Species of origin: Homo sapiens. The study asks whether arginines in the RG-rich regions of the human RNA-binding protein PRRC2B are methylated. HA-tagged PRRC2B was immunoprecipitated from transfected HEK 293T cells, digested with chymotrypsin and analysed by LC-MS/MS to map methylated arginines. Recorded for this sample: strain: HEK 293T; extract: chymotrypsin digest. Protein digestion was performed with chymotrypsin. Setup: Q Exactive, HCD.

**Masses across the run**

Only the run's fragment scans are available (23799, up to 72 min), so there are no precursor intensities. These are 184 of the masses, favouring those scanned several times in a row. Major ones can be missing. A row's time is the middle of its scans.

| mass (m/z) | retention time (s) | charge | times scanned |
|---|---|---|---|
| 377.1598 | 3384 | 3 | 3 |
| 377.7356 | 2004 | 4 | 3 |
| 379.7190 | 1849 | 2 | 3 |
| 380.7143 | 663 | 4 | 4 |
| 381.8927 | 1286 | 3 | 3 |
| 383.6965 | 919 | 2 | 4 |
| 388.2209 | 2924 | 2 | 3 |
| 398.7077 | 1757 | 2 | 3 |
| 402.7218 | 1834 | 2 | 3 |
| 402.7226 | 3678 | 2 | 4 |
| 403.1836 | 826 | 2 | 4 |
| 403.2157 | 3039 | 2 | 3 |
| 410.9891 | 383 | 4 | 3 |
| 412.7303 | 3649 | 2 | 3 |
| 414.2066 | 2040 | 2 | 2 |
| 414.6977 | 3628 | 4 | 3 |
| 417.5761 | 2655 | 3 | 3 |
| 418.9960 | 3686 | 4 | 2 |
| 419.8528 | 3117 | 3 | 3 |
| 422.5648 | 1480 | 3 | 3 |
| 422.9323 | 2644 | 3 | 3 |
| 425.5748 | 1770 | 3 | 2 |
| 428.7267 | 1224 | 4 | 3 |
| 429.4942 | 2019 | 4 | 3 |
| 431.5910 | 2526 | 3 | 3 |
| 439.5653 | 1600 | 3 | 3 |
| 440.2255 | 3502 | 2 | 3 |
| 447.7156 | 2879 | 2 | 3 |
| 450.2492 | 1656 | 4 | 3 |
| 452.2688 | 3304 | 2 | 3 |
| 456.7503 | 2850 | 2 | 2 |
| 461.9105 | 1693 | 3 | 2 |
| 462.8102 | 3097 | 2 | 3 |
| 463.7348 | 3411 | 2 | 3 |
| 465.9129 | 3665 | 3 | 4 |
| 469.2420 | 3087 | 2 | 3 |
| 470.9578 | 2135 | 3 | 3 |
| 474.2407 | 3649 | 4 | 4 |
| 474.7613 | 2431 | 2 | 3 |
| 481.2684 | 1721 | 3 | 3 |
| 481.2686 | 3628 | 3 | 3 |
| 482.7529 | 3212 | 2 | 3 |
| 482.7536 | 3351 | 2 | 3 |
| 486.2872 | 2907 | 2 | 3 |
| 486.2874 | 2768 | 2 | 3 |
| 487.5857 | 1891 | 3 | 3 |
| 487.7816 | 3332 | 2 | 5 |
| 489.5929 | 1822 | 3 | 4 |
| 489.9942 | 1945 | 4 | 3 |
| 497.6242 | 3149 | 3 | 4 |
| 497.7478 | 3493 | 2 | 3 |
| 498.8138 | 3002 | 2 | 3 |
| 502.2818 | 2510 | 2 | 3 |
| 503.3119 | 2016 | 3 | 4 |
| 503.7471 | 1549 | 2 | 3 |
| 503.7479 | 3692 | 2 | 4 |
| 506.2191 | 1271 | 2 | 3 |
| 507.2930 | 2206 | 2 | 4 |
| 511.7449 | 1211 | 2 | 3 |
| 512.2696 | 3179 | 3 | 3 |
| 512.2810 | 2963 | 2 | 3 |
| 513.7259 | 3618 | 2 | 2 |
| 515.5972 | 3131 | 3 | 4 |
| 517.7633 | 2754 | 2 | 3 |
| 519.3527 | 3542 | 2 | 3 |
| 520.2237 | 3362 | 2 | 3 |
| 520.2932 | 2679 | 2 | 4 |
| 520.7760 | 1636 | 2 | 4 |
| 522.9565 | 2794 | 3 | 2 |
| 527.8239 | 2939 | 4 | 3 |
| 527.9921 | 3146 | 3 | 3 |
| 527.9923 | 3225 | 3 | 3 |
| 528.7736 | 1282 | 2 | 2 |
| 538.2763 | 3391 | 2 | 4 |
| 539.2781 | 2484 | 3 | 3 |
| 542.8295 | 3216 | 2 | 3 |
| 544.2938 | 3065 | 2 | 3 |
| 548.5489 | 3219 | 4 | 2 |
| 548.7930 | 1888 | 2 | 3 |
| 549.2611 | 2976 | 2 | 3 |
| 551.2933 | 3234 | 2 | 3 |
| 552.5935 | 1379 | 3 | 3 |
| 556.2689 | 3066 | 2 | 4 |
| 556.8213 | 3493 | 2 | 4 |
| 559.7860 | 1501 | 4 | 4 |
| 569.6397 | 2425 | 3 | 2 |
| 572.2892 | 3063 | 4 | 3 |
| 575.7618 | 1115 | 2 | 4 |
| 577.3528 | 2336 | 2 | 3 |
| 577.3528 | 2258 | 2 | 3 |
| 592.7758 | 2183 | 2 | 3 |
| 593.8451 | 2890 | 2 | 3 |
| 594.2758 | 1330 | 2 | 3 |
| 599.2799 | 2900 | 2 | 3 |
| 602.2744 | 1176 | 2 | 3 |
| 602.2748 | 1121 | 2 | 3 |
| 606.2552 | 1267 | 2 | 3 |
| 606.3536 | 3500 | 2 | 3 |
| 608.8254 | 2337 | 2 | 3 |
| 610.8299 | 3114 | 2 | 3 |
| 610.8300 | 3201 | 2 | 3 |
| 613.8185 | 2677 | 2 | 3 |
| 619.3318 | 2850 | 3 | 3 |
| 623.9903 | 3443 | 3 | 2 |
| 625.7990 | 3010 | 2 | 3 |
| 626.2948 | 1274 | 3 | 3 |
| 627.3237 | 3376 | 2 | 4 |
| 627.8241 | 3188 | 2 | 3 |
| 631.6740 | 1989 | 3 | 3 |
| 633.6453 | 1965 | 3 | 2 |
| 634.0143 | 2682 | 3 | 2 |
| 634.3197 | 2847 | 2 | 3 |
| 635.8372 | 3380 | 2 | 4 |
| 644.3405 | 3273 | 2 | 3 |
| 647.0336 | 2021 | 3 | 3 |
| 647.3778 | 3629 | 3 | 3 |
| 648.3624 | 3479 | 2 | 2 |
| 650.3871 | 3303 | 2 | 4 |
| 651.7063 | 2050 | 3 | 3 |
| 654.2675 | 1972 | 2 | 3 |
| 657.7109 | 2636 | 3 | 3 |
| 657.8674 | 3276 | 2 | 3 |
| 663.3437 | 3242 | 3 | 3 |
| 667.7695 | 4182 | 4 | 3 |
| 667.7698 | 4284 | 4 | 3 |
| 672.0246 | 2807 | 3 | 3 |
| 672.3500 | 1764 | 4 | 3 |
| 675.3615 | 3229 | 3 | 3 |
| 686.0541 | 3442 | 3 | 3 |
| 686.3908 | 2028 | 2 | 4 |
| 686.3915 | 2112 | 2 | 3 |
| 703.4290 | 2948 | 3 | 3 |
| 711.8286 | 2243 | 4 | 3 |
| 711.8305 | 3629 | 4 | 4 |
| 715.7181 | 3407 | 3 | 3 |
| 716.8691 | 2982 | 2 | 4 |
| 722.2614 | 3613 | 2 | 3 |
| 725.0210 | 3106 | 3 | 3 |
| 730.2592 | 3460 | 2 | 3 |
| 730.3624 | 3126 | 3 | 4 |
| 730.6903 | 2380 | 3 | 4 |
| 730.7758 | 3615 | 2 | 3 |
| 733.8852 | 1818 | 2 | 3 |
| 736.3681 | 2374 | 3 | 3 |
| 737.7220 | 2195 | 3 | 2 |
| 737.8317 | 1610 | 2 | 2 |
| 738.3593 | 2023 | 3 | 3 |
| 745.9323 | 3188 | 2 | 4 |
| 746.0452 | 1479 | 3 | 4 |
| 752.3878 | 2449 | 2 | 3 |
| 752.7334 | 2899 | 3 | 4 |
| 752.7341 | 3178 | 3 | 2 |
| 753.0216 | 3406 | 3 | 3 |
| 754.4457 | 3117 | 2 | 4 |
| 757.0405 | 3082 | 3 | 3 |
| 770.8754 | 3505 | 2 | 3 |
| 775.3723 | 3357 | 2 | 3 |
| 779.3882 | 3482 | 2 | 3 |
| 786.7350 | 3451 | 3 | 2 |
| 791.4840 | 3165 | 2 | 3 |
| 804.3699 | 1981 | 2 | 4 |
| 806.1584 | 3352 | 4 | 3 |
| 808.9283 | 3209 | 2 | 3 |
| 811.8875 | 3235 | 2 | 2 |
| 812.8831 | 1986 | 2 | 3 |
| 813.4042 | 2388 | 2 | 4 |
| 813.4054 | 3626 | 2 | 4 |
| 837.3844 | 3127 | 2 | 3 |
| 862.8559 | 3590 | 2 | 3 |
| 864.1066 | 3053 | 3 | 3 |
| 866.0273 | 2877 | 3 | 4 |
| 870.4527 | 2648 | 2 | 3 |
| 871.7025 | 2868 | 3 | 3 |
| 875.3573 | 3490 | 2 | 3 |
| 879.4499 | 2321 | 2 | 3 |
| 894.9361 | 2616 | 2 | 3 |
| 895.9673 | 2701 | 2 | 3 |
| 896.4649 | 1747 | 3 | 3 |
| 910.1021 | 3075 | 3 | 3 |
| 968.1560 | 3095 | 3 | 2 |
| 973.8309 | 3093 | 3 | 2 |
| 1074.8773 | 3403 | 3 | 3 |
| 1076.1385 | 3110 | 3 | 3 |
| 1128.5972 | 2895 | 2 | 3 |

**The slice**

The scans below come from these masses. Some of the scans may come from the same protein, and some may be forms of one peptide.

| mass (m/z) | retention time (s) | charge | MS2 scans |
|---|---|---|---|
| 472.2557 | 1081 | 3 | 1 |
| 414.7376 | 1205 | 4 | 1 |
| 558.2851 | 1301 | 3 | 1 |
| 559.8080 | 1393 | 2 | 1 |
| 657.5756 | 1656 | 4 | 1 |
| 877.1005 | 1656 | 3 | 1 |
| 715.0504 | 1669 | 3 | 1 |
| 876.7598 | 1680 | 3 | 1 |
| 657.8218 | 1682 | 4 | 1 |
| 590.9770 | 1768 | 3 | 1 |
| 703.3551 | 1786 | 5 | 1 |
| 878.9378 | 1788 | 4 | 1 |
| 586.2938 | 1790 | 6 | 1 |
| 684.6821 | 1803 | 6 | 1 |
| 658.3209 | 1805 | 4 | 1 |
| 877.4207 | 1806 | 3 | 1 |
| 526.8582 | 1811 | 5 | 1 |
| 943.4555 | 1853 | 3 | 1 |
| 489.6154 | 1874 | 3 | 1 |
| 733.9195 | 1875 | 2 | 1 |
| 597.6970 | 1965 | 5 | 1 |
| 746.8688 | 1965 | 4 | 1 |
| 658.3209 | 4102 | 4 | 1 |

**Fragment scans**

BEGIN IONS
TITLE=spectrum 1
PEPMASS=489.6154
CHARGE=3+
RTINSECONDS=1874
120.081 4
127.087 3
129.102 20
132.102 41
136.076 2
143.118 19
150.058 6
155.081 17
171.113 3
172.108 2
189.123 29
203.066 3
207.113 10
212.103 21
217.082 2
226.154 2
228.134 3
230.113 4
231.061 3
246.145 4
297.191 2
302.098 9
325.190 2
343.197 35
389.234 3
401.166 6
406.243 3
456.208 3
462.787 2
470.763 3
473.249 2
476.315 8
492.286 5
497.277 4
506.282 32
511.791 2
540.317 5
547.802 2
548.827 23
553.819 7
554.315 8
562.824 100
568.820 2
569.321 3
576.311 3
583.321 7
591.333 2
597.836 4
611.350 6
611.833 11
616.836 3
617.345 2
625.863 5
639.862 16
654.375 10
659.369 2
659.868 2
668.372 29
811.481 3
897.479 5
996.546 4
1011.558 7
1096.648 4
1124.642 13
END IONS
What each peak is:
ion	m/z
y1	132.10
y2	189.12
y3	246.15
y4	343.20
b7	811.48
b7(2+)	406.24
b8(2+)	470.76
b9	1011.56
b9(2+)	506.28
b10	1124.64
b10(2+)	562.82
b11(2+)	611.35
b12(2+)	639.86
b13(2+)	668.37
y2-H2O	171.11
y3-H2O	228.13
b9-H2O(2+)	497.28
b10-H2O(2+)	553.82
b10-NH3(2+)	554.32
b13-H2O(2+)	659.37
a10	1096.65
int(PG-CO)	127.09
int(PG)	155.08
int(PGG)	212.10
b13-H2O(2+) iso1	659.87
Candidate: KVKRSPDEALPGGL
Reliability: 0.99
From: Protein PRRC2B (PRRC2B, Q5JSZ5)

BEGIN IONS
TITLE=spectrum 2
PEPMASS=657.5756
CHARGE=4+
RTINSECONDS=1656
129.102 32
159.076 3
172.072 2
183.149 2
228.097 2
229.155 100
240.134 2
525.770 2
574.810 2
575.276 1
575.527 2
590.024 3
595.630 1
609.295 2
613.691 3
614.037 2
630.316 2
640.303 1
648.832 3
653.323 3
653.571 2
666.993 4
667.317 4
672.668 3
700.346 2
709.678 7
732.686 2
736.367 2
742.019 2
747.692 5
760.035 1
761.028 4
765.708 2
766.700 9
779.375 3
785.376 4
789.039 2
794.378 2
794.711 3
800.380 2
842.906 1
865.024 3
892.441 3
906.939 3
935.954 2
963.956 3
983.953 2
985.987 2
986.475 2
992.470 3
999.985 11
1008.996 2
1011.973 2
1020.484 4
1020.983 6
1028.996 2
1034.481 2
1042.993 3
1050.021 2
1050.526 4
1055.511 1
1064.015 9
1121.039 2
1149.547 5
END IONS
What each peak is:
ion	m/z
y2	229.16
b11	1050.53
b11(2+)	525.77
b17(2+)	892.44
b18(2+)	935.95
b19(2+)	999.99
b19(3+)	666.99
b20(2+)	1064.02
b20(3+)	709.68
b21(2+)	1121.04
b21(3+)	747.69
b22(2+)	1149.55
b22(3+)	766.70
b23(3+)	800.38
b20-NH3(2+)	1055.51
a2	159.08
precursor-NH3(4+)	653.32
int(NG)	172.07
precursor-NH3(4+) iso1	653.57
Candidate: GEKPVRPGGGDTSPRYESQQNGTPL
Reliability: 0.90
From: Protein PRRC2B (PRRC2B, Q5JSZ5)

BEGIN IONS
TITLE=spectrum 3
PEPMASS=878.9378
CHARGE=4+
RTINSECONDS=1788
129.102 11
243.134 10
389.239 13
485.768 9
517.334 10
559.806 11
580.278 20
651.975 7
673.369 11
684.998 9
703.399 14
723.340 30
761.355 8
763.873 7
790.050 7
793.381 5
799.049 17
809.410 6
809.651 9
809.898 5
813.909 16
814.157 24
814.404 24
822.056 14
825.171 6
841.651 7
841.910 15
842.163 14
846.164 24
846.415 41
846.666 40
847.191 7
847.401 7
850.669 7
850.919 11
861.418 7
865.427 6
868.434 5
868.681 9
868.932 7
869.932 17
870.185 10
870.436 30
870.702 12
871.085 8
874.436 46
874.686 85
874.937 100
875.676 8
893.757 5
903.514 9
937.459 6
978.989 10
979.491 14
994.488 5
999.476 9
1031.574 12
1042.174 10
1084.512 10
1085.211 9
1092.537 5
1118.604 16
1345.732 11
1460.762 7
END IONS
What each peak is:
ion	m/z
y3	389.24
y4	517.33
y6	703.40
y8	903.51
y10	1031.57
y11	1118.60
y11(2+)	559.81
y14	1345.73
y14(2+)	673.37
y15	1460.76
b7(2+)	485.77
b13(2+)	763.87
b15(3+)	580.28
b17(3+)	651.98
b18(3+)	685.00
b19(2+)	1084.51
b19(3+)	723.34
b21(3+)	761.36
b22(3+)	799.05
b27(3+)	937.46
b29(3+)	999.48
b30(3+)	1042.17
y2-H2O	243.13
precursor-H2O(4+)	874.44
precursor-NH3(4+)	874.69
precursor-NH3(4+) iso1	874.94
Candidate: SERRERREGPGSEPDSQVDGGLSGASLGEKKEL
Reliability: 0.90
From: Protein PRRC2B (PRRC2B, Q5JSZ5)

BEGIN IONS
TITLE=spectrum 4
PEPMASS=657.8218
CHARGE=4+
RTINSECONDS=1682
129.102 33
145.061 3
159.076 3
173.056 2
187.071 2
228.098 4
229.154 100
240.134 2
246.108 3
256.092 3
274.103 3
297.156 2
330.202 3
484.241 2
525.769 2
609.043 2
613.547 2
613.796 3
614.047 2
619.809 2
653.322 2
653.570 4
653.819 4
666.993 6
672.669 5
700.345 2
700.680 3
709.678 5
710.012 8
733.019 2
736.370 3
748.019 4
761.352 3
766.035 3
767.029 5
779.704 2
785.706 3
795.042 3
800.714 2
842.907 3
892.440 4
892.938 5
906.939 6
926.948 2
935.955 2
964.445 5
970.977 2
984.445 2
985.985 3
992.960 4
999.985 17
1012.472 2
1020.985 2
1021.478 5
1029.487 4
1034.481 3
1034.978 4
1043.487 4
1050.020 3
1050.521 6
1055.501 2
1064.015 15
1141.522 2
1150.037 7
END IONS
Against scan 2, this peptide measures about 0.98 Da heavier. Recurring here: that scan's b11(2+), b17(2+), b18(2+), b19(2+), b19(3+), b20(2+), b20(3+) and y2. Shifted by that mass, divided by the ion's charge: that scan's b21(3+) to 748.02, b22(2+) to 1150.04, b22(3+) to 767.03, b23(3+) to 800.71.
What each peak is:
ion	m/z
y2	229.15
y3	330.20
b2	187.07
b11(2+)	525.77
b13(2+)	619.81
b17(2+)	892.44
b18(2+)	935.96
b19(2+)	999.99
b19(3+)	666.99
b20(2+)	1064.02
b20(3+)	709.68
b21(3+)	748.02
b22(2+)	1150.04
b22(3+)	767.03
b23(3+)	800.71
y5-H2O	484.24
b3-H2O	297.16
b18-H2O(2+)	926.95
b20-NH3(2+)	1055.50
b22-NH3(2+)	1141.52
a2	159.08
precursor-H2O(4+)	653.32
precursor-NH3(4+)	653.57
int(GD-CO)	145.06
int(GD)	173.06
int(GDT-H2O)	256.09
int(GDT)	274.10
int(PRYESQ)	761.35
precursor-NH3(4+) iso1	653.82
b20(3+) iso1	710.01
b17(2+) iso1	892.94
Candidate: GEKPVRPGGGDTSPRYESQQN[+0.9840]GTPL
Reliability: 0.85
Runners-up: another sequence or form (0.15)
From: Protein PRRC2B (PRRC2B, Q5JSZ5)

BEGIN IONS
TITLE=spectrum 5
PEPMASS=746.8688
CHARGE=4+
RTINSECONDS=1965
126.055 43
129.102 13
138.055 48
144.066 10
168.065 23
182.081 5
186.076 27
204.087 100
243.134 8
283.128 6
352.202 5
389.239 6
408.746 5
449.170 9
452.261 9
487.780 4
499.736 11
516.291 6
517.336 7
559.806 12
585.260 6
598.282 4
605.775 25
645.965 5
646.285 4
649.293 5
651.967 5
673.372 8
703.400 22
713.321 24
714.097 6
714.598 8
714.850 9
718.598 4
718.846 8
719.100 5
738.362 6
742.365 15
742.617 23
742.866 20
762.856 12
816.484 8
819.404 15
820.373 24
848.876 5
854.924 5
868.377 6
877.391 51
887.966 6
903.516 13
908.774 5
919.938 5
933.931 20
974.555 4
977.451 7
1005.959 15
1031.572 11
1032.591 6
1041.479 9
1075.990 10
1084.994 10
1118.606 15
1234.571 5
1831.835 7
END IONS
Relative to scan 3, this peptide measures about 528.28 Da lighter. Recurring here: that scan's y3, y4, y6, y8, y10, y11, y11(2+) and y14(2+). Shifted by that mass, divided by the ion's charge: scan 3's b13(2+) to 499.74 (b9(2+) here), b19(2+) to 820.37 (b15(2+) here), b21(3+) to 585.26 (b17(3+) here).
What each peak is:
ion	m/z
y3	389.24
y4	517.34
y6	703.40
y6(2+)	352.20
y7	816.48
y7(2+)	408.75
y8	903.52
y8(2+)	452.26
y9	974.56
y9(2+)	487.78
y10	1031.57
y10(2+)	516.29
y11	1118.61
y11(2+)	559.81
y14(2+)	673.37
y18(2+)	887.97
b9(2+)	499.74
b11(2+)	605.78
b12(2+)	649.29
b13(2+)	713.32
b14(2+)	762.86
b15(2+)	820.37
b16(2+)	848.88
b17(2+)	877.39
b17(3+)	585.26
b18(2+)	933.93
b19(2+)	977.45
b19(3+)	651.97
b20(2+)	1005.96
b21(2+)	1041.48
b22(2+)	1084.99
b25(2+)	1234.57
b27(3+)	908.77
y2-H2O	243.13
b17-H2O(2+)	868.38
b22-H2O(2+)	1075.99
precursor-H2O(4+)	742.37
precursor-NH3(4+)	742.62
precursor-NH3(4+) iso1	742.87
Candidate: ERREGPGSEPDSQVDGGLSGASLGEKKEL
Reliability: 0.99
From: Protein PRRC2B (PRRC2B, Q5JSZ5)

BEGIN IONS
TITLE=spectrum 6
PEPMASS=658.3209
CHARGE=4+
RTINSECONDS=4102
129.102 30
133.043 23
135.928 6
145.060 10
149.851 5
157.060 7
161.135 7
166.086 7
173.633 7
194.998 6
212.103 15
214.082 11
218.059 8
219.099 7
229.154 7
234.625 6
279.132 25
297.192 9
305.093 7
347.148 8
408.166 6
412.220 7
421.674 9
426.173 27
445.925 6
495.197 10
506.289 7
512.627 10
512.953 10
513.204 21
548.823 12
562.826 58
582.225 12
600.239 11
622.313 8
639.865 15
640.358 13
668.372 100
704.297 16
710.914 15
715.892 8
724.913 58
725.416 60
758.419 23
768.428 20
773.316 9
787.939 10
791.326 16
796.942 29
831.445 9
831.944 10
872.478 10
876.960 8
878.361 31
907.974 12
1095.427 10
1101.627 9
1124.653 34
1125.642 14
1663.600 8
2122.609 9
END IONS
Relative to scan 1, the neutral mass is about 1163.43 Da heavier. Recurring here: that scan's b9(2+), b10, b10(2+), b12(2+) and b13(2+).
What each peak is:
ion	m/z
y2	279.13
y7	704.30
y8	791.33
y9	878.36
y11	1095.43
b9(2+)	506.29
b10	1124.65
b10(2+)	562.83
b12(2+)	639.87
b13(2+)	668.37
b13(3+)	445.93
b14(2+)	724.91
b15(2+)	768.43
b15(3+)	512.63
b16(2+)	796.94
b17(2+)	876.96
y8-H2O	773.32
b16-H2O(2+)	787.94
int(SG)	145.06
int(PGG)	212.10
int(GC[+57.0215])	218.06
int(SGC[+57.0215])	305.09
int(PGGLS)	412.22
Imm-C(cam)	133.04
b14(2+) iso1	725.42
Candidate: KVKRSPDEALPGGLSGC[+57.0215]SSGSGHSPY
Reliability: 0.90
From: Protein PRRC2B (PRRC2B, Q5JSZ5)

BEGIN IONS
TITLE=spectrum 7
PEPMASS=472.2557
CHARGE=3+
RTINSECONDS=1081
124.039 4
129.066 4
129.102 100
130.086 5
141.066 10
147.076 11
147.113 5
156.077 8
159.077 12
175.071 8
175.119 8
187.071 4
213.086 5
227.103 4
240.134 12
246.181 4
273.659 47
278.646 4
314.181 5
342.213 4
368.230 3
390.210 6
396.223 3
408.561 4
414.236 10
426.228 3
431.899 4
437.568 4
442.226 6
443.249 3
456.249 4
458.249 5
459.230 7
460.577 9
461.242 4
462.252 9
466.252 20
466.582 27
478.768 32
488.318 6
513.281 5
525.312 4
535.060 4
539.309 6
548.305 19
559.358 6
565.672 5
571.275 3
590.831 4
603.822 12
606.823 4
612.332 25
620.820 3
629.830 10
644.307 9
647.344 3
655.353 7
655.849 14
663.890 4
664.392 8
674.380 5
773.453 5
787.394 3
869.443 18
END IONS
What each peak is:
ion	m/z
y1	175.12
y3	390.21
y4(2+)	273.66
y8(2+)	478.77
y10(3+)	414.24
b2	175.07
b4	459.23
b5(2+)	278.65
b6	655.35
b8	869.44
b9(2+)	513.28
b11(2+)	620.82
y5-NH3	644.31
y9-NH3(2+)	548.31
y10-NH3(2+)	612.33
y11-NH3(2+)	655.85
b8-H2O(2+)	426.23
a2	147.08
precursor-H2O(3+)	466.25
precursor-NH3(3+)	466.58
Candidate: SSQRPVVDRQSR
Reliability: 0.99
From: Protein PRRC2B (PRRC2B, Q5JSZ5)

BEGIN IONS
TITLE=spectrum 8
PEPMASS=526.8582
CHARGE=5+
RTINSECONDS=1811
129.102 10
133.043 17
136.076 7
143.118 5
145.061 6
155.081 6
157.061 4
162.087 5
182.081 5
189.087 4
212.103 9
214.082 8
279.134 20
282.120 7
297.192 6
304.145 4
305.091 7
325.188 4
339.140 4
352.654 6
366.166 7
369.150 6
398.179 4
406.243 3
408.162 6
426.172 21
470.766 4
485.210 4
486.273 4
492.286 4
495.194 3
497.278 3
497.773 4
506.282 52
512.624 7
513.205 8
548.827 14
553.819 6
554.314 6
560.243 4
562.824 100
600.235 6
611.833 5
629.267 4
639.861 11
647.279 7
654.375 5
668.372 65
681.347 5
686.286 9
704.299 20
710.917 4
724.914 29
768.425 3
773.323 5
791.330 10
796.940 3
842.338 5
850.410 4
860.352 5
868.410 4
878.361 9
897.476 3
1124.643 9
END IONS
Same neutral mass as scan 6, in a different charge state, but 38 min earlier. Recurring here: that scan's b14(2+), b15(2+), b15(3+), b16(2+), y2, y7, y8 and y9.
What each peak is:
ion	m/z
y1	182.08
y2	279.13
y3	366.17
y5	560.24
y6	647.28
y7	704.30
y7(2+)	352.65
y8	791.33
y9	878.36
b7(2+)	406.24
b8(2+)	470.77
b9(2+)	506.28
b10	1124.64
b10(2+)	562.82
b12(2+)	639.86
b13(2+)	668.37
b14(2+)	724.91
b15(2+)	768.43
b15(3+)	512.62
b16(2+)	796.94
y4-H2O	485.21
y6-H2O	629.27
y7-H2O	686.29
y8-H2O	773.32
y9-H2O	860.35
b9-H2O(2+)	497.28
b9-NH3(2+)	497.77
b10-H2O(2+)	553.82
b10-NH3(2+)	554.31
int(SG)	145.06
int(PG)	155.08
int(PGG)	212.10
int(SGH)	282.12
int(SGC[+57.0215])	305.09
int(LPGG)	325.19
int(GSGH)	339.14
int(SGHS)	369.15
Imm-C(cam)	133.04
Imm-Y	136.08
Candidate: KVKRSPDEALPGGLSGC[+57.0215]SSGSGHSPY
Reliability: 0.99
From: Protein PRRC2B (PRRC2B, Q5JSZ5)

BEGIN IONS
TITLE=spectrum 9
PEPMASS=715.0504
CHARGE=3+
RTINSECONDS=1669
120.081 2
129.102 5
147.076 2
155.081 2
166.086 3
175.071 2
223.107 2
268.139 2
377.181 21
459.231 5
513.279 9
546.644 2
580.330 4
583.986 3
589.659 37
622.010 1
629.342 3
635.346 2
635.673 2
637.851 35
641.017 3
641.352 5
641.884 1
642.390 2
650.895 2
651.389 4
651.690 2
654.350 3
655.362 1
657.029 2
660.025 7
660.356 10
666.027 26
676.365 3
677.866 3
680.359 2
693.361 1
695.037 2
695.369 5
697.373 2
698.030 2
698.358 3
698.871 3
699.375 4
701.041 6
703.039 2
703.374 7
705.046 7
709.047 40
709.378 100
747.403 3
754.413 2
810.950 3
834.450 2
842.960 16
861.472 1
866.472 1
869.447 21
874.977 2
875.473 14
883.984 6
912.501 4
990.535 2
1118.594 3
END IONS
Compared with scan 7, this peptide measures about 728.38 Da heavier. The peaks in common include scan 7's b2, b4, b8 and b9(2+). Moved by the same mass, divided by the ion's charge: that scan's y3 to 1118.59 (y10 here), y4(2+) to 637.85 (y11(2+) here), y8(2+) to 842.96 (y15(2+) here), y10(3+) to 657.03 (y17(3+) here).
What each peak is:
ion	m/z
y1	166.09
y2	223.11
y4	377.18
y7	747.40
y9	990.54
y10	1118.59
y11(2+)	637.85
y12(2+)	695.37
y15(2+)	842.96
y17(3+)	657.03
b2	175.07
b4	459.23
b7	754.41
b8	869.45
b9(2+)	513.28
b12(2+)	698.87
b15(2+)	883.98
y11-NH3(2+)	629.34
y15-NH3(2+)	834.45
y16-NH3(2+)	912.50
b14-NH3(2+)	810.95
b15-H2O(2+)	874.98
b15-NH3(2+)	875.47
a2	147.08
precursor-H2O(3+)	709.05
precursor-NH3(3+)	709.38
int(PG)	155.08
Imm-F	120.08
b12(2+) iso1	699.38
Candidate: SSQRPVVDRQSRKLEPGGF
Reliability: 0.99
From: Protein PRRC2B (PRRC2B, Q5JSZ5)

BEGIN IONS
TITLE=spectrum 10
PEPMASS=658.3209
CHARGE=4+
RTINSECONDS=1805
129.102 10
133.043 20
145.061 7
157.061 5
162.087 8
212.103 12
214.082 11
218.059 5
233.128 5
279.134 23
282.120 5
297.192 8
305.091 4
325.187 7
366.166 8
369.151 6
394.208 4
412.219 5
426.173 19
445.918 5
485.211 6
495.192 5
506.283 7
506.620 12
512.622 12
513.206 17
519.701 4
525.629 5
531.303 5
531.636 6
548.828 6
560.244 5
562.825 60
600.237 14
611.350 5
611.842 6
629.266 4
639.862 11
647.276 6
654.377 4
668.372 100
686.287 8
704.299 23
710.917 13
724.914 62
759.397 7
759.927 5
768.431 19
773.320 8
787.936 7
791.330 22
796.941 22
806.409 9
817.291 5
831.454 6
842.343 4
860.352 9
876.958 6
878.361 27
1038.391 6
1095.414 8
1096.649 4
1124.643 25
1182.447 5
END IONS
The same precursor as scan 6, but 38 min earlier. Shared peaks include scan 6's b15(3+), b16(2+), b17(2+), y2, y7, y8, y9 and y11.
What each peak is:
ion	m/z
y2	279.13
y3	366.17
y5	560.24
y6	647.28
y7	704.30
y8	791.33
y9	878.36
y10	1038.39
y10(2+)	519.70
y11	1095.41
y12	1182.45
b9(2+)	506.28
b10	1124.64
b10(2+)	562.83
b11(2+)	611.35
b12(2+)	639.86
b13(2+)	668.37
b13(3+)	445.92
b14(2+)	724.91
b15(2+)	768.43
b15(3+)	512.62
b16(2+)	796.94
b16(3+)	531.64
b17(2+)	876.96
y4-H2O	485.21
y6-H2O	629.27
y7-H2O	686.29
y8-H2O	773.32
y9-H2O	860.35
b16-H2O(2+)	787.94
a10	1096.65
int(SG)	145.06
int(PGG)	212.10
int(GC[+57.0215])	218.06
int(SGH)	282.12
int(SGC[+57.0215])	305.09
int(LPGG)	325.19
int(SGHS)	369.15
int(PGGLS)	412.22
Imm-C(cam)	133.04
Candidate: KVKRSPDEALPGGLSGC[+57.0215]SSGSGHSPY
Reliability: 0.99
From: Protein PRRC2B (PRRC2B, Q5JSZ5)

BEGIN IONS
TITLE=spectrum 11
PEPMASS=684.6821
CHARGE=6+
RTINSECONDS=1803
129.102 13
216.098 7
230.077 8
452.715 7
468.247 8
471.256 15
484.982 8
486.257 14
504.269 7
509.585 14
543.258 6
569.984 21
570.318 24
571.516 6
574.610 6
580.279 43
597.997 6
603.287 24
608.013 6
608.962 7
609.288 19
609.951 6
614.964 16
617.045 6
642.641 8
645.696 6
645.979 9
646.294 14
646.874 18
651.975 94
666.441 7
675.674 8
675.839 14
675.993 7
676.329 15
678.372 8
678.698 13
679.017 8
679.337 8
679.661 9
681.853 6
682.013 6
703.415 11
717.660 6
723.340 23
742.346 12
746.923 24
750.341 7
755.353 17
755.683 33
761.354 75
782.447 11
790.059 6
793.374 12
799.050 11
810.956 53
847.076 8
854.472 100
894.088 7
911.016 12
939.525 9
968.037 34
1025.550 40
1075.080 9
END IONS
What each peak is:
ion	m/z
y11(2+)	646.87
y12(2+)	703.42
y13(2+)	746.92
y14(2+)	782.45
y15(2+)	810.96
y16(2+)	854.47
y16(3+)	569.98
y17(2+)	911.02
y18(2+)	939.53
y19(2+)	968.04
y19(3+)	645.70
y20(2+)	1025.55
y21(2+)	1075.08
b13(3+)	509.59
b15(3+)	580.28
b16(3+)	609.29
b17(3+)	651.98
b19(3+)	723.34
b20(3+)	742.35
b21(3+)	761.35
b22(3+)	799.05
int(SQ)	216.10
int(DGG)	230.08
y16(3+) iso1	570.32
Candidate: SERRERREGPGSEPDSQVDGGLSGASLGEKKELAKRSF via the M+1 peak
Reliability: 0.50
Runners-up: SERRERREGPGSEPDSQ[+0.9840]VDGGLSGASLGEKKELAKRSF (0.35)
Deamidation and a 13C precursor both add about 1 Da.
From: Protein PRRC2B (PRRC2B, Q5JSZ5)

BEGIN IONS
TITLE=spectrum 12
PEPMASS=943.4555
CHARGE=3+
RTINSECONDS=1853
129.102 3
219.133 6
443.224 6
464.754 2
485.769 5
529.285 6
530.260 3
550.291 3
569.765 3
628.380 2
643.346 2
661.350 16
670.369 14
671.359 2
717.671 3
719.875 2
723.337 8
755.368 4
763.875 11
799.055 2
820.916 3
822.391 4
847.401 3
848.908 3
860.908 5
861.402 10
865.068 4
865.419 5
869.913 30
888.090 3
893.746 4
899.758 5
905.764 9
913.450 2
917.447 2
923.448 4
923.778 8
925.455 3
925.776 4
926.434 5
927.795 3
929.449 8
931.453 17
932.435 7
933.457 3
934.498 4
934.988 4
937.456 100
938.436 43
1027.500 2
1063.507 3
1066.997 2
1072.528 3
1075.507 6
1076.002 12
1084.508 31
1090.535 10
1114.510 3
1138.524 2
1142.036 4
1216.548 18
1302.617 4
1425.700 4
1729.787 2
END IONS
Relative to scan 3, the neutral mass is about 684.38 Da lighter. Recurring here: scan 3's b7(2+), b13(2+) and b19(2+). Moved by the same mass: that scan's y8 to 219.13 (y2 here), y14 to 661.35 (y8 here).
What each peak is:
ion	m/z
y2	219.13
y8	661.35
y12	1090.54
y14	1302.62
y19	1729.79
b4	529.29
b7(2+)	485.77
b8(2+)	550.29
b13(2+)	763.88
b15(2+)	869.91
b19(2+)	1084.51
y8-H2O	643.35
y12-H2O	1072.53
y23-NH3(2+)	1142.04
b13-NH3(2+)	755.37
b15-H2O(2+)	860.91
b15-NH3(2+)	861.40
b19-H2O(2+)	1075.51
b19-NH3(2+)	1076.00
precursor-H2O(3+)	937.46
Candidate: SERRERREGPGSEPDSQVDGGLSGASL
Reliability: 0.90
From: Protein PRRC2B (PRRC2B, Q5JSZ5)

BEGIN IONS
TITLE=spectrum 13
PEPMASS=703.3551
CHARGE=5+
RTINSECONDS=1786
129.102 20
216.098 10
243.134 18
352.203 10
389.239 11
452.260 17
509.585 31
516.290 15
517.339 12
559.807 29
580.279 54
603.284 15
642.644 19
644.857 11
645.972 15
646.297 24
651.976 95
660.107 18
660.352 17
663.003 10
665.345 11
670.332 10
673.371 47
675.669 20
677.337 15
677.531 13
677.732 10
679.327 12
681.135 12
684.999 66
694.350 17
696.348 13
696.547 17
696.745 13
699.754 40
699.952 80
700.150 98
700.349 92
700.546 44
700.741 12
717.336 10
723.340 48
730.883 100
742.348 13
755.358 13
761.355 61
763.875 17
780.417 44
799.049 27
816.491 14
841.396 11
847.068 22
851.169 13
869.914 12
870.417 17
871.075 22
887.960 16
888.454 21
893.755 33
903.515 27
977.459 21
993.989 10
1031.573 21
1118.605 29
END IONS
The same neutral mass as scan 3, in a different charge state and at about the same time. Shared peaks include that scan's b22(3+), y3, y4, y8, y10, y11, y11(2+) and y14(2+).
What each peak is:
ion	m/z
y3	389.24
y4	517.34
y6(2+)	352.20
y8	903.52
y8(2+)	452.26
y10	1031.57
y10(2+)	516.29
y11	1118.61
y11(2+)	559.81
y13(2+)	644.86
y14(2+)	673.37
y15(2+)	730.88
y16(2+)	780.42
y18(2+)	887.96
y20(3+)	663.00
b13(2+)	763.88
b13(3+)	509.59
b15(2+)	869.91
b15(3+)	580.28
b17(2+)	977.46
b17(3+)	651.98
b18(3+)	685.00
b19(3+)	723.34
b20(3+)	742.35
b21(3+)	761.36
b22(3+)	799.05
b24(3+)	847.07
y2-H2O	243.13
b13-NH3(2+)	755.36
precursor-H2O(5+)	699.75
precursor-NH3(5+)	699.95
int(SQ)	216.10
precursor-NH3(5+) iso1	700.15
precursor-NH3(5+) iso2	700.35
precursor-NH3(5+) iso3	700.55
b15(2+) iso1	870.42
y18(2+) iso1	888.45
Candidate: SERRERREGPGSEPDSQVDGGLSGASLGEKKEL
Reliability: 0.90
From: Protein PRRC2B (PRRC2B, Q5JSZ5)

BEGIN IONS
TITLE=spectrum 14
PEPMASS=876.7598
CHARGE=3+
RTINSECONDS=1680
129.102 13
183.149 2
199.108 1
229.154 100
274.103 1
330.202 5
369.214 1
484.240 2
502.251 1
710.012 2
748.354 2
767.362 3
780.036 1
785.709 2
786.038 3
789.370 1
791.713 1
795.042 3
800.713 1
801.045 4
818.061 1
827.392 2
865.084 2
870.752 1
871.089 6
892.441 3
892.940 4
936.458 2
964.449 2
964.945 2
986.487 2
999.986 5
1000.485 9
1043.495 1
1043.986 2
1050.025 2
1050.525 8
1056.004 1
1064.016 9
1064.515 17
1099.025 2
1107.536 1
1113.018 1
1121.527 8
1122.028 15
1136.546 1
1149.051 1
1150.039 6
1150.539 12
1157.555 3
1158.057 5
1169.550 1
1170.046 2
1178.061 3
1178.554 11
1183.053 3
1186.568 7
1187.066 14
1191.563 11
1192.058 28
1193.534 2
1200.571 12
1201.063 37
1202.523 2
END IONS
The same neutral mass as scan 4, at another charge and at about the same time. Recurring here: that scan's b17(2+), b19(2+), b20(2+), b22(2+), y2 and y3.
What each peak is:
ion	m/z
y2	229.15
y3	330.20
y5	502.25
y22(2+)	1157.56
b11	1050.53
b17(2+)	892.44
b19(2+)	999.99
b20(2+)	1064.02
b21(2+)	1121.53
b22(2+)	1150.04
b23(2+)	1200.57
y4-H2O	369.21
y5-H2O	484.24
y8-H2O	827.39
y22-NH3(2+)	1149.05
b21-NH3(2+)	1113.02
b23-H2O(2+)	1191.56
b23-NH3(2+)	1192.06
precursor-H2O(3+)	870.75
precursor-NH3(3+)	871.09
int(TP)	199.11
int(GDT)	274.10
b17(2+) iso1	892.94
b19(2+) iso1	1000.49
b20(2+) iso1	1064.52
b21(2+) iso1	1122.03
b22(2+) iso1	1150.54
y22(2+) iso1	1158.06
Candidate: GEKPVRPGGGDTSPRYESQQN[+0.9840]GTPL
Reliability: 0.90
From: Protein PRRC2B (PRRC2B, Q5JSZ5)

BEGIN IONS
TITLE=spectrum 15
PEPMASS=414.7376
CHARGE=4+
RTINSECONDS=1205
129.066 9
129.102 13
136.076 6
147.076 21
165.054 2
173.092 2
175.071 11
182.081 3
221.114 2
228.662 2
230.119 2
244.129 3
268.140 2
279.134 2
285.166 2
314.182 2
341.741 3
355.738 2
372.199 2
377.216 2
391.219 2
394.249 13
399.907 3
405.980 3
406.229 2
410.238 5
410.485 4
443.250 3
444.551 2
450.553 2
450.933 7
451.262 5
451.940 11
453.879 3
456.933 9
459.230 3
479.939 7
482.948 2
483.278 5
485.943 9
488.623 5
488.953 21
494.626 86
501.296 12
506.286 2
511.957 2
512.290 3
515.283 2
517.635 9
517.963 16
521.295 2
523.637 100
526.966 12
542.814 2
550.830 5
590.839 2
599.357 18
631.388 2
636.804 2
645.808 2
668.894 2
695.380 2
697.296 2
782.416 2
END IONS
Against scan 7, this peptide measures about 241.18 Da heavier. The peaks in common include scan 7's b2 and b4. Moved by the same mass, divided by the ion's charge: that scan's y3 to 631.39 (y5 here), y4(2+) to 394.25 (y6(2+) here), y8(2+) to 599.36 (y10(2+) here), y10(3+) to 494.63 (y12(3+) here).
What each peak is:
ion	m/z
y5	631.39
y6(2+)	394.25
y8(2+)	501.30
y9(2+)	550.83
y10(2+)	599.36
y10(3+)	399.91
y11(3+)	451.94
y12(3+)	494.63
y13(3+)	523.64
b2	175.07
b4	459.23
b4(2+)	230.12
y7-NH3(2+)	443.25
y10-NH3(2+)	590.84
y11-NH3(2+)	668.89
b4-H2O(2+)	221.11
a2	147.08
precursor-H2O(4+)	410.24
precursor-NH3(4+)	410.49
int(QR)	285.17
int(SQR)	372.20
int(PVVDRQ)	695.38
Candidate: SSQRPVVDRQSRKL
Reliability: 0.99
From: Protein PRRC2B (PRRC2B, Q5JSZ5)

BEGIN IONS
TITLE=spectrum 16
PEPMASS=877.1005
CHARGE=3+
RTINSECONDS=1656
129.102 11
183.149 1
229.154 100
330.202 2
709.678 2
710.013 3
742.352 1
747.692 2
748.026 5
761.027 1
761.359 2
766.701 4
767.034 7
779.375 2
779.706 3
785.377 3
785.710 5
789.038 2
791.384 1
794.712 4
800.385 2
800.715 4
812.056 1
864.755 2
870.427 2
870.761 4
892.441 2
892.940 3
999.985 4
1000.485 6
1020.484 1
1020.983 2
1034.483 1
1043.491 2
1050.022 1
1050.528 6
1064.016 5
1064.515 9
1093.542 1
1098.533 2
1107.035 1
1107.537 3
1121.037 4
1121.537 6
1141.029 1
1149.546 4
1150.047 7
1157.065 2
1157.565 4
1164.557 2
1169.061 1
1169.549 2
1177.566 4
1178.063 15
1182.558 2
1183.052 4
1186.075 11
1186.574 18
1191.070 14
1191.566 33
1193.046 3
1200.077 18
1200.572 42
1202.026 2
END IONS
What each peak is:
ion	m/z
y2	229.15
y3	330.20
y22(2+)	1157.07
b11	1050.53
b17(2+)	892.44
b19(2+)	999.99
b20(2+)	1064.02
b21(2+)	1121.04
b22(2+)	1149.55
b23(2+)	1200.08
b22-NH3(2+)	1141.03
b23-H2O(2+)	1191.07
b23-NH3(2+)	1191.57
precursor-H2O(3+)	870.43
precursor-NH3(3+)	870.76
int(PRYESQ)	761.36
b17(2+) iso1	892.94
b19(2+) iso1	1000.49
b20(2+) iso1	1064.52
b21(2+) iso1	1121.54
b22(2+) iso1	1150.05
y22(2+) iso1	1157.57
b23(2+) iso1	1200.57
Candidate: GEKPVRPGGGDTSPRYESQQNGTPL via the M+2 peak
Reliability: 0.90
From: Protein PRRC2B (PRRC2B, Q5JSZ5)

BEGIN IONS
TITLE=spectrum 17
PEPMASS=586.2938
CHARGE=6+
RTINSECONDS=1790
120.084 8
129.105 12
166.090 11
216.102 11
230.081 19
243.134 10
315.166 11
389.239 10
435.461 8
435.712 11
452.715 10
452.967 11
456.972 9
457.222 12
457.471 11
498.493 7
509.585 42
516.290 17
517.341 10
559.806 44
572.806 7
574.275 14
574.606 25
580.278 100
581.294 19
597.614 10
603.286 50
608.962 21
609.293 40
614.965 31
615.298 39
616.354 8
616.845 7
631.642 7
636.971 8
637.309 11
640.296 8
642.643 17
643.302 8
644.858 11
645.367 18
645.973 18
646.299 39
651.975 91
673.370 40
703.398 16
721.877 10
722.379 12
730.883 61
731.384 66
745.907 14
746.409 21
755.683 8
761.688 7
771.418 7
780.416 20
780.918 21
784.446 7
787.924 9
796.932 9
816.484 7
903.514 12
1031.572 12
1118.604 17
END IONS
The same neutral mass as scan 3, in a different charge state and at about the same time. Shared peaks include scan 3's b17(3+), y3, y6, y8, y10, y11, y11(2+) and y14(2+).
What each peak is:
ion	m/z
y3	389.24
y6	703.40
y7	816.48
y8	903.51
y10	1031.57
y10(2+)	516.29
y11	1118.60
y11(2+)	559.81
y12(2+)	616.35
y13(2+)	644.86
y14(2+)	673.37
y15(2+)	730.88
y16(2+)	780.42
b13(3+)	509.59
b15(3+)	580.28
b16(3+)	609.29
b17(3+)	651.98
y2-H2O	243.13
y15-H2O(2+)	721.88
y16-H2O(2+)	771.42
int(SQV)	315.17
y15-H2O(2+) iso1	722.38
y15(2+) iso1	731.38
y16(2+) iso1	780.92
Candidate: SERRERREGPGSEPDSQVDGGLSGASLGEKKEL
Reliability: 0.90
From: Protein PRRC2B (PRRC2B, Q5JSZ5)

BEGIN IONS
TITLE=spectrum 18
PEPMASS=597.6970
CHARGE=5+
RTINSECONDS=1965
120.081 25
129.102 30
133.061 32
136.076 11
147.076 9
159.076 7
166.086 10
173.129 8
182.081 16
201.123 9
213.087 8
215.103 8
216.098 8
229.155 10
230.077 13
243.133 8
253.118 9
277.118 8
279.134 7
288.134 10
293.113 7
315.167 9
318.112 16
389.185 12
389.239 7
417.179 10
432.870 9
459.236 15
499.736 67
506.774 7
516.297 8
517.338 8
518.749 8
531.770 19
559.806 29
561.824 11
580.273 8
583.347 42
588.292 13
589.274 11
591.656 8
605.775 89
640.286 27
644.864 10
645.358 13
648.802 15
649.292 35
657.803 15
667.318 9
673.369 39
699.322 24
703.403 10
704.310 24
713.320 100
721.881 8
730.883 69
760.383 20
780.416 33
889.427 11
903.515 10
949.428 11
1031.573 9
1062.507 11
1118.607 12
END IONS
The same neutral mass as scan 5, in a different charge state and at about the same time. Shared peaks include that scan's y3, y4, y6, y8, y10, y11, y11(2+) and y14(2+).
What each peak is:
ion	m/z
y3	389.24
y4	517.34
y6	703.40
y8	903.52
y10	1031.57
y11	1118.61
y11(2+)	559.81
y13(2+)	644.86
y14(2+)	673.37
y15(2+)	730.88
y16(2+)	780.42
b9(2+)	499.74
b11(2+)	605.78
b12(2+)	649.29
b13(2+)	713.32
y2-H2O	243.13
y15-H2O(2+)	721.88
b12-H2O(2+)	640.29
b13-H2O(2+)	704.31
int(AS)	159.08
int(LS-CO)	173.13
int(LS)	201.12
int(PD)	213.09
int(VD)	215.10
int(SQ)	216.10
int(DGG)	230.08
int(SQV)	315.17
Candidate: ERREGPGSEPDSQVDGGLSGASLGEKKEL
Reliability: 0.90
From: Protein PRRC2B (PRRC2B, Q5JSZ5)

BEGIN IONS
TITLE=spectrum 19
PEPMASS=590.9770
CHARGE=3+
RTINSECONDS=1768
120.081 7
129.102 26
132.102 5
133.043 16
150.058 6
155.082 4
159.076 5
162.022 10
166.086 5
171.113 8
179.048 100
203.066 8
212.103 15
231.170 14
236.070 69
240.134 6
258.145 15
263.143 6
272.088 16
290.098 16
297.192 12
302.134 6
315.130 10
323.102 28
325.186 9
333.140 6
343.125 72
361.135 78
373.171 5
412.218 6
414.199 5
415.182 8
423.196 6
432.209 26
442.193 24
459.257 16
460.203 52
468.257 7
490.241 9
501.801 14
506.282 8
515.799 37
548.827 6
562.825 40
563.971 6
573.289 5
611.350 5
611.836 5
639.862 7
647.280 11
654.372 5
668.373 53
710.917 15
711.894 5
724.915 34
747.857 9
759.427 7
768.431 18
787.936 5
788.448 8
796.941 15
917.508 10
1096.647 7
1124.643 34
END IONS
Compared with scan 1, this peptide measures about 304.08 Da heavier. Shared peaks include scan 1's b9(2+), b10, b10(2+), b11(2+), b12(2+) and b13(2+). Shifted by that mass: that scan's y4 to 647.28 (y7 here).
What each peak is:
ion	m/z
y1	179.05
y2	236.07
y3	323.10
y7	647.28
b9(2+)	506.28
b10	1124.64
b10(2+)	562.83
b11(2+)	611.35
b12(2+)	639.86
b13(2+)	668.37
b14(2+)	724.92
b15(2+)	768.43
b16(2+)	796.94
b15-H2O(2+)	759.43
b16-H2O(2+)	787.94
a10	1096.65
int(PGG)	212.10
int(GLS-H2O)	240.13
int(GLS)	258.15
int(LPGG)	325.19
int(PGGLS)	412.22
Imm-C(cam)	133.04
Candidate: KVKRSPDEALPGGLSGC[+57.0215]
Reliability: 0.99
From: Protein PRRC2B (PRRC2B, Q5JSZ5)

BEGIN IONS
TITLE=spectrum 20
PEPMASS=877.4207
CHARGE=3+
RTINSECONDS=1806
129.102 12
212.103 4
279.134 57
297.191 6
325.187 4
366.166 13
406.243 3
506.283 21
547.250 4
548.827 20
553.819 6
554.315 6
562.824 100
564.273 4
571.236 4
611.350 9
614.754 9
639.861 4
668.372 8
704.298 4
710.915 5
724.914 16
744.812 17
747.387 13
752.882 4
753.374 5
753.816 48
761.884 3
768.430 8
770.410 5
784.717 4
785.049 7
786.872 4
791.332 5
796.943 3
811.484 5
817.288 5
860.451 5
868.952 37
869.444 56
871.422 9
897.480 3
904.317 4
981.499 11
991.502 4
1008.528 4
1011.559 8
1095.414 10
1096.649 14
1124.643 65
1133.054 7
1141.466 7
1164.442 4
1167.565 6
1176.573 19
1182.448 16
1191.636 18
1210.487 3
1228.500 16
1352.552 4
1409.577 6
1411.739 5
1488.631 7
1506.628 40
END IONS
Same neutral mass as scan 6, in a different charge state, but 38 min earlier. Recurring here: that scan's b13(2+), b14(2+), b15(2+), b16(2+), y2, y7, y8 and y11.
What each peak is:
ion	m/z
y2	279.13
y3	366.17
y7	704.30
y8	791.33
y11	1095.41
y12	1182.45
y14	1352.55
y15	1409.58
y16	1506.63
y16(2+)	753.82
b7	811.48
b7(2+)	406.24
b9	1011.56
b9(2+)	506.28
b10	1124.64
b10(2+)	562.82
b11(2+)	611.35
b12(2+)	639.86
b13(2+)	668.37
b14(2+)	724.91
b15(2+)	768.43
b16(2+)	796.94
b23(2+)	1133.05
b24(2+)	1176.57
y12-H2O	1164.44
y16-H2O(2+)	744.81
b10-H2O(2+)	553.82
b10-NH3(2+)	554.32
b24-H2O(2+)	1167.57
a10	1096.65
precursor-H2O(3+)	871.42
int(PGG)	212.10
int(LPGG)	325.19
Candidate: KVKRSPDEALPGGLSGC[+57.0215]SSGSGHSPY
Reliability: 0.90
From: Protein PRRC2B (PRRC2B, Q5JSZ5)

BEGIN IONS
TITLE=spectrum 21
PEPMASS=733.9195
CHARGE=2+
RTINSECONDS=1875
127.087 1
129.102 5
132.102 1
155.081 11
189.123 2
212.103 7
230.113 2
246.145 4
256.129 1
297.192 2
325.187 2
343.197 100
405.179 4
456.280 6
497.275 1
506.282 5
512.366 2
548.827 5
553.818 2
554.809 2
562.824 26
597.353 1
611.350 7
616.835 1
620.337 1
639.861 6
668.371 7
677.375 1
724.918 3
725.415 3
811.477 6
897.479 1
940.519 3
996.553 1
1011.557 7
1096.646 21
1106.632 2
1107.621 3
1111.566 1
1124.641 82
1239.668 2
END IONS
The same neutral mass as scan 1, at another charge and at about the same time. Shared peaks include scan 1's b10(2+), b11(2+), b12(2+), b13(2+), y1, y2, y3 and y4.
What each peak is:
ion	m/z
y1	132.10
y2	189.12
y3	246.15
y4	343.20
y5	456.28
y11	1111.57
y12	1239.67
y12(2+)	620.34
b4	512.37
b7	811.48
b8	940.52
b9	1011.56
b9(2+)	506.28
b10	1124.64
b10(2+)	562.82
b11(2+)	611.35
b12(2+)	639.86
b13(2+)	668.37
y4-H2O	325.19
b9-H2O(2+)	497.28
b10-H2O	1106.63
b10-NH3	1107.62
b10-H2O(2+)	553.82
a10	1096.65
precursor-H2O(2+)	724.92
int(PG-CO)	127.09
int(PG)	155.08
int(PGG)	212.10
precursor-H2O(2+) iso1	725.42
Candidate: KVKRSPDEALPGGL
Reliability: 0.99
From: Protein PRRC2B (PRRC2B, Q5JSZ5)

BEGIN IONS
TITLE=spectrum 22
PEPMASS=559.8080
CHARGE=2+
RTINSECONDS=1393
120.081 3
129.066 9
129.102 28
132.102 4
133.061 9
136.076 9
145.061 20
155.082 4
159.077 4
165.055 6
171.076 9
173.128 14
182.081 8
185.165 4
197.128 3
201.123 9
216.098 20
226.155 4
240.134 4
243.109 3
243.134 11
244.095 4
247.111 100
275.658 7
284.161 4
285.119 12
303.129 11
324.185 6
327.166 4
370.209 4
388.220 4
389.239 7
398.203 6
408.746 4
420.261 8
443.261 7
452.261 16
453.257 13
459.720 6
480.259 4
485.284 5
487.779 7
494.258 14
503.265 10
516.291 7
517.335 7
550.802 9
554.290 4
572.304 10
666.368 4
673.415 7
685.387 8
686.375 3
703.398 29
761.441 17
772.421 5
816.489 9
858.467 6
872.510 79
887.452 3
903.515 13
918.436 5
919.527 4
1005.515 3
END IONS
Compared with scan 5, the neutral mass is about 1865.84 Da lighter. The peaks in common include scan 5's y4, y6, y7, y7(2+), y8, y8(2+), y9(2+) and y10(2+).
What each peak is:
ion	m/z
y1	132.10
y3	389.24
y4	517.34
y6	703.40
y7	816.49
y7(2+)	408.75
y8	903.52
y8(2+)	452.26
y9(2+)	487.78
y10(2+)	516.29
b2	145.06
b3	216.10
b4	303.13
b9	858.47
b10(2+)	494.26
y2-H2O	243.13
y6-H2O	685.39
y6-NH3	686.38
b4-H2O	285.12
b5-H2O	398.20
precursor-H2O(2+)	550.80
int(GEKK)	443.26
Candidate: SGASLGEKKEL
Reliability: 0.99
From: Protein PRRC2B (PRRC2B, Q5JSZ5)

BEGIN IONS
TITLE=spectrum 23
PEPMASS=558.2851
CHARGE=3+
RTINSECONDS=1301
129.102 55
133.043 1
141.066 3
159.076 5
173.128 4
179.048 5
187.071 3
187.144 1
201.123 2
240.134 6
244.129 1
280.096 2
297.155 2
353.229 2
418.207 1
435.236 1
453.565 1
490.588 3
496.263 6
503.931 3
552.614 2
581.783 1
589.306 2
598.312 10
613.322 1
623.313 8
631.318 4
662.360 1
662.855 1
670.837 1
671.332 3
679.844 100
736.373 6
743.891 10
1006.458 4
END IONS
What each peak is:
ion	m/z
y3	435.24
y5	623.31
y10	1006.46
y11(2+)	581.78
y12(2+)	631.32
y13(2+)	679.84
y13(3+)	453.57
y14(2+)	743.89
y14(3+)	496.26
b2	187.07
y3-NH3	418.21
y13-H2O(2+)	670.84
y13-NH3(2+)	671.33
b3-H2O	297.16
a2	159.08
precursor-NH3(3+)	552.61
int(PVR)	353.23
Candidate: GEKPVRPGGGDTSPRY
Reliability: 0.90
From: Protein PRRC2B (PRRC2B, Q5JSZ5)

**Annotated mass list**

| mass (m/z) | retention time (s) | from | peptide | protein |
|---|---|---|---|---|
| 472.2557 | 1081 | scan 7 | SSQRPVVDRQSR | PRRC2B |
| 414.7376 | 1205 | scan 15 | SSQRPVVDRQSRKL | PRRC2B |
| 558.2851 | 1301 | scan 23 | GEKPVRPGGGDTSPRY | PRRC2B |
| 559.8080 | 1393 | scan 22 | SGASLGEKKEL | PRRC2B |
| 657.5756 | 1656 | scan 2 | GEKPVRPGGGDTSPRYESQQNGTPL | PRRC2B |
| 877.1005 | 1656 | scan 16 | GEKPVRPGGGDTSPRYESQQNGTPL via the M+2 peak | PRRC2B |
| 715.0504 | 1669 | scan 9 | SSQRPVVDRQSRKLEPGGF | PRRC2B |
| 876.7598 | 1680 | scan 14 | GEKPVRPGGGDTSPRYESQQN[+0.9840]GTPL | PRRC2B |
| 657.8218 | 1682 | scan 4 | GEKPVRPGGGDTSPRYESQQN[+0.9840]GTPL | PRRC2B |
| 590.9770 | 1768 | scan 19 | KVKRSPDEALPGGLSGC[+57.0215] | PRRC2B |
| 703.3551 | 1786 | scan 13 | SERRERREGPGSEPDSQVDGGLSGASLGEKKEL | PRRC2B |
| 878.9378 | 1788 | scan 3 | SERRERREGPGSEPDSQVDGGLSGASLGEKKEL | PRRC2B |
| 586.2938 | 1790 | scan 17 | SERRERREGPGSEPDSQVDGGLSGASLGEKKEL | PRRC2B |
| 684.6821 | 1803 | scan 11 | SERRERREGPGSEPDSQVDGGLSGASLGEKKELAKRSF via the M+1 peak (uncertain) | PRRC2B |
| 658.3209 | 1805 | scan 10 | KVKRSPDEALPGGLSGC[+57.0215]SSGSGHSPY | PRRC2B |
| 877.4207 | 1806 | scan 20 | KVKRSPDEALPGGLSGC[+57.0215]SSGSGHSPY | PRRC2B |
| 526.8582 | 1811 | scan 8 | KVKRSPDEALPGGLSGC[+57.0215]SSGSGHSPY | PRRC2B |
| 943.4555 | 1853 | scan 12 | SERRERREGPGSEPDSQVDGGLSGASL | PRRC2B |
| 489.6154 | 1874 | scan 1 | KVKRSPDEALPGGL | PRRC2B |
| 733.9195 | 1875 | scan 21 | KVKRSPDEALPGGL | PRRC2B |
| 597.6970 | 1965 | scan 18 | ERREGPGSEPDSQVDGGLSGASLGEKKEL | PRRC2B |
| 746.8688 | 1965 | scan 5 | ERREGPGSEPDSQVDGGLSGASLGEKKEL | PRRC2B |
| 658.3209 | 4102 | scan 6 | KVKRSPDEALPGGLSGC[+57.0215]SSGSGHSPY | PRRC2B |

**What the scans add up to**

- Scans 1, 2, 3, 4, 5, 6, 7, 8, 9, 10, 11, 12, 13, 14, 15, 16, 17, 18, 19, 20, 21, 22 and 23: 13 peptides of Protein PRRC2B (PRRC2B, Q5JSZ5). These scans cover residues 1384-1491 of its 2229 residues.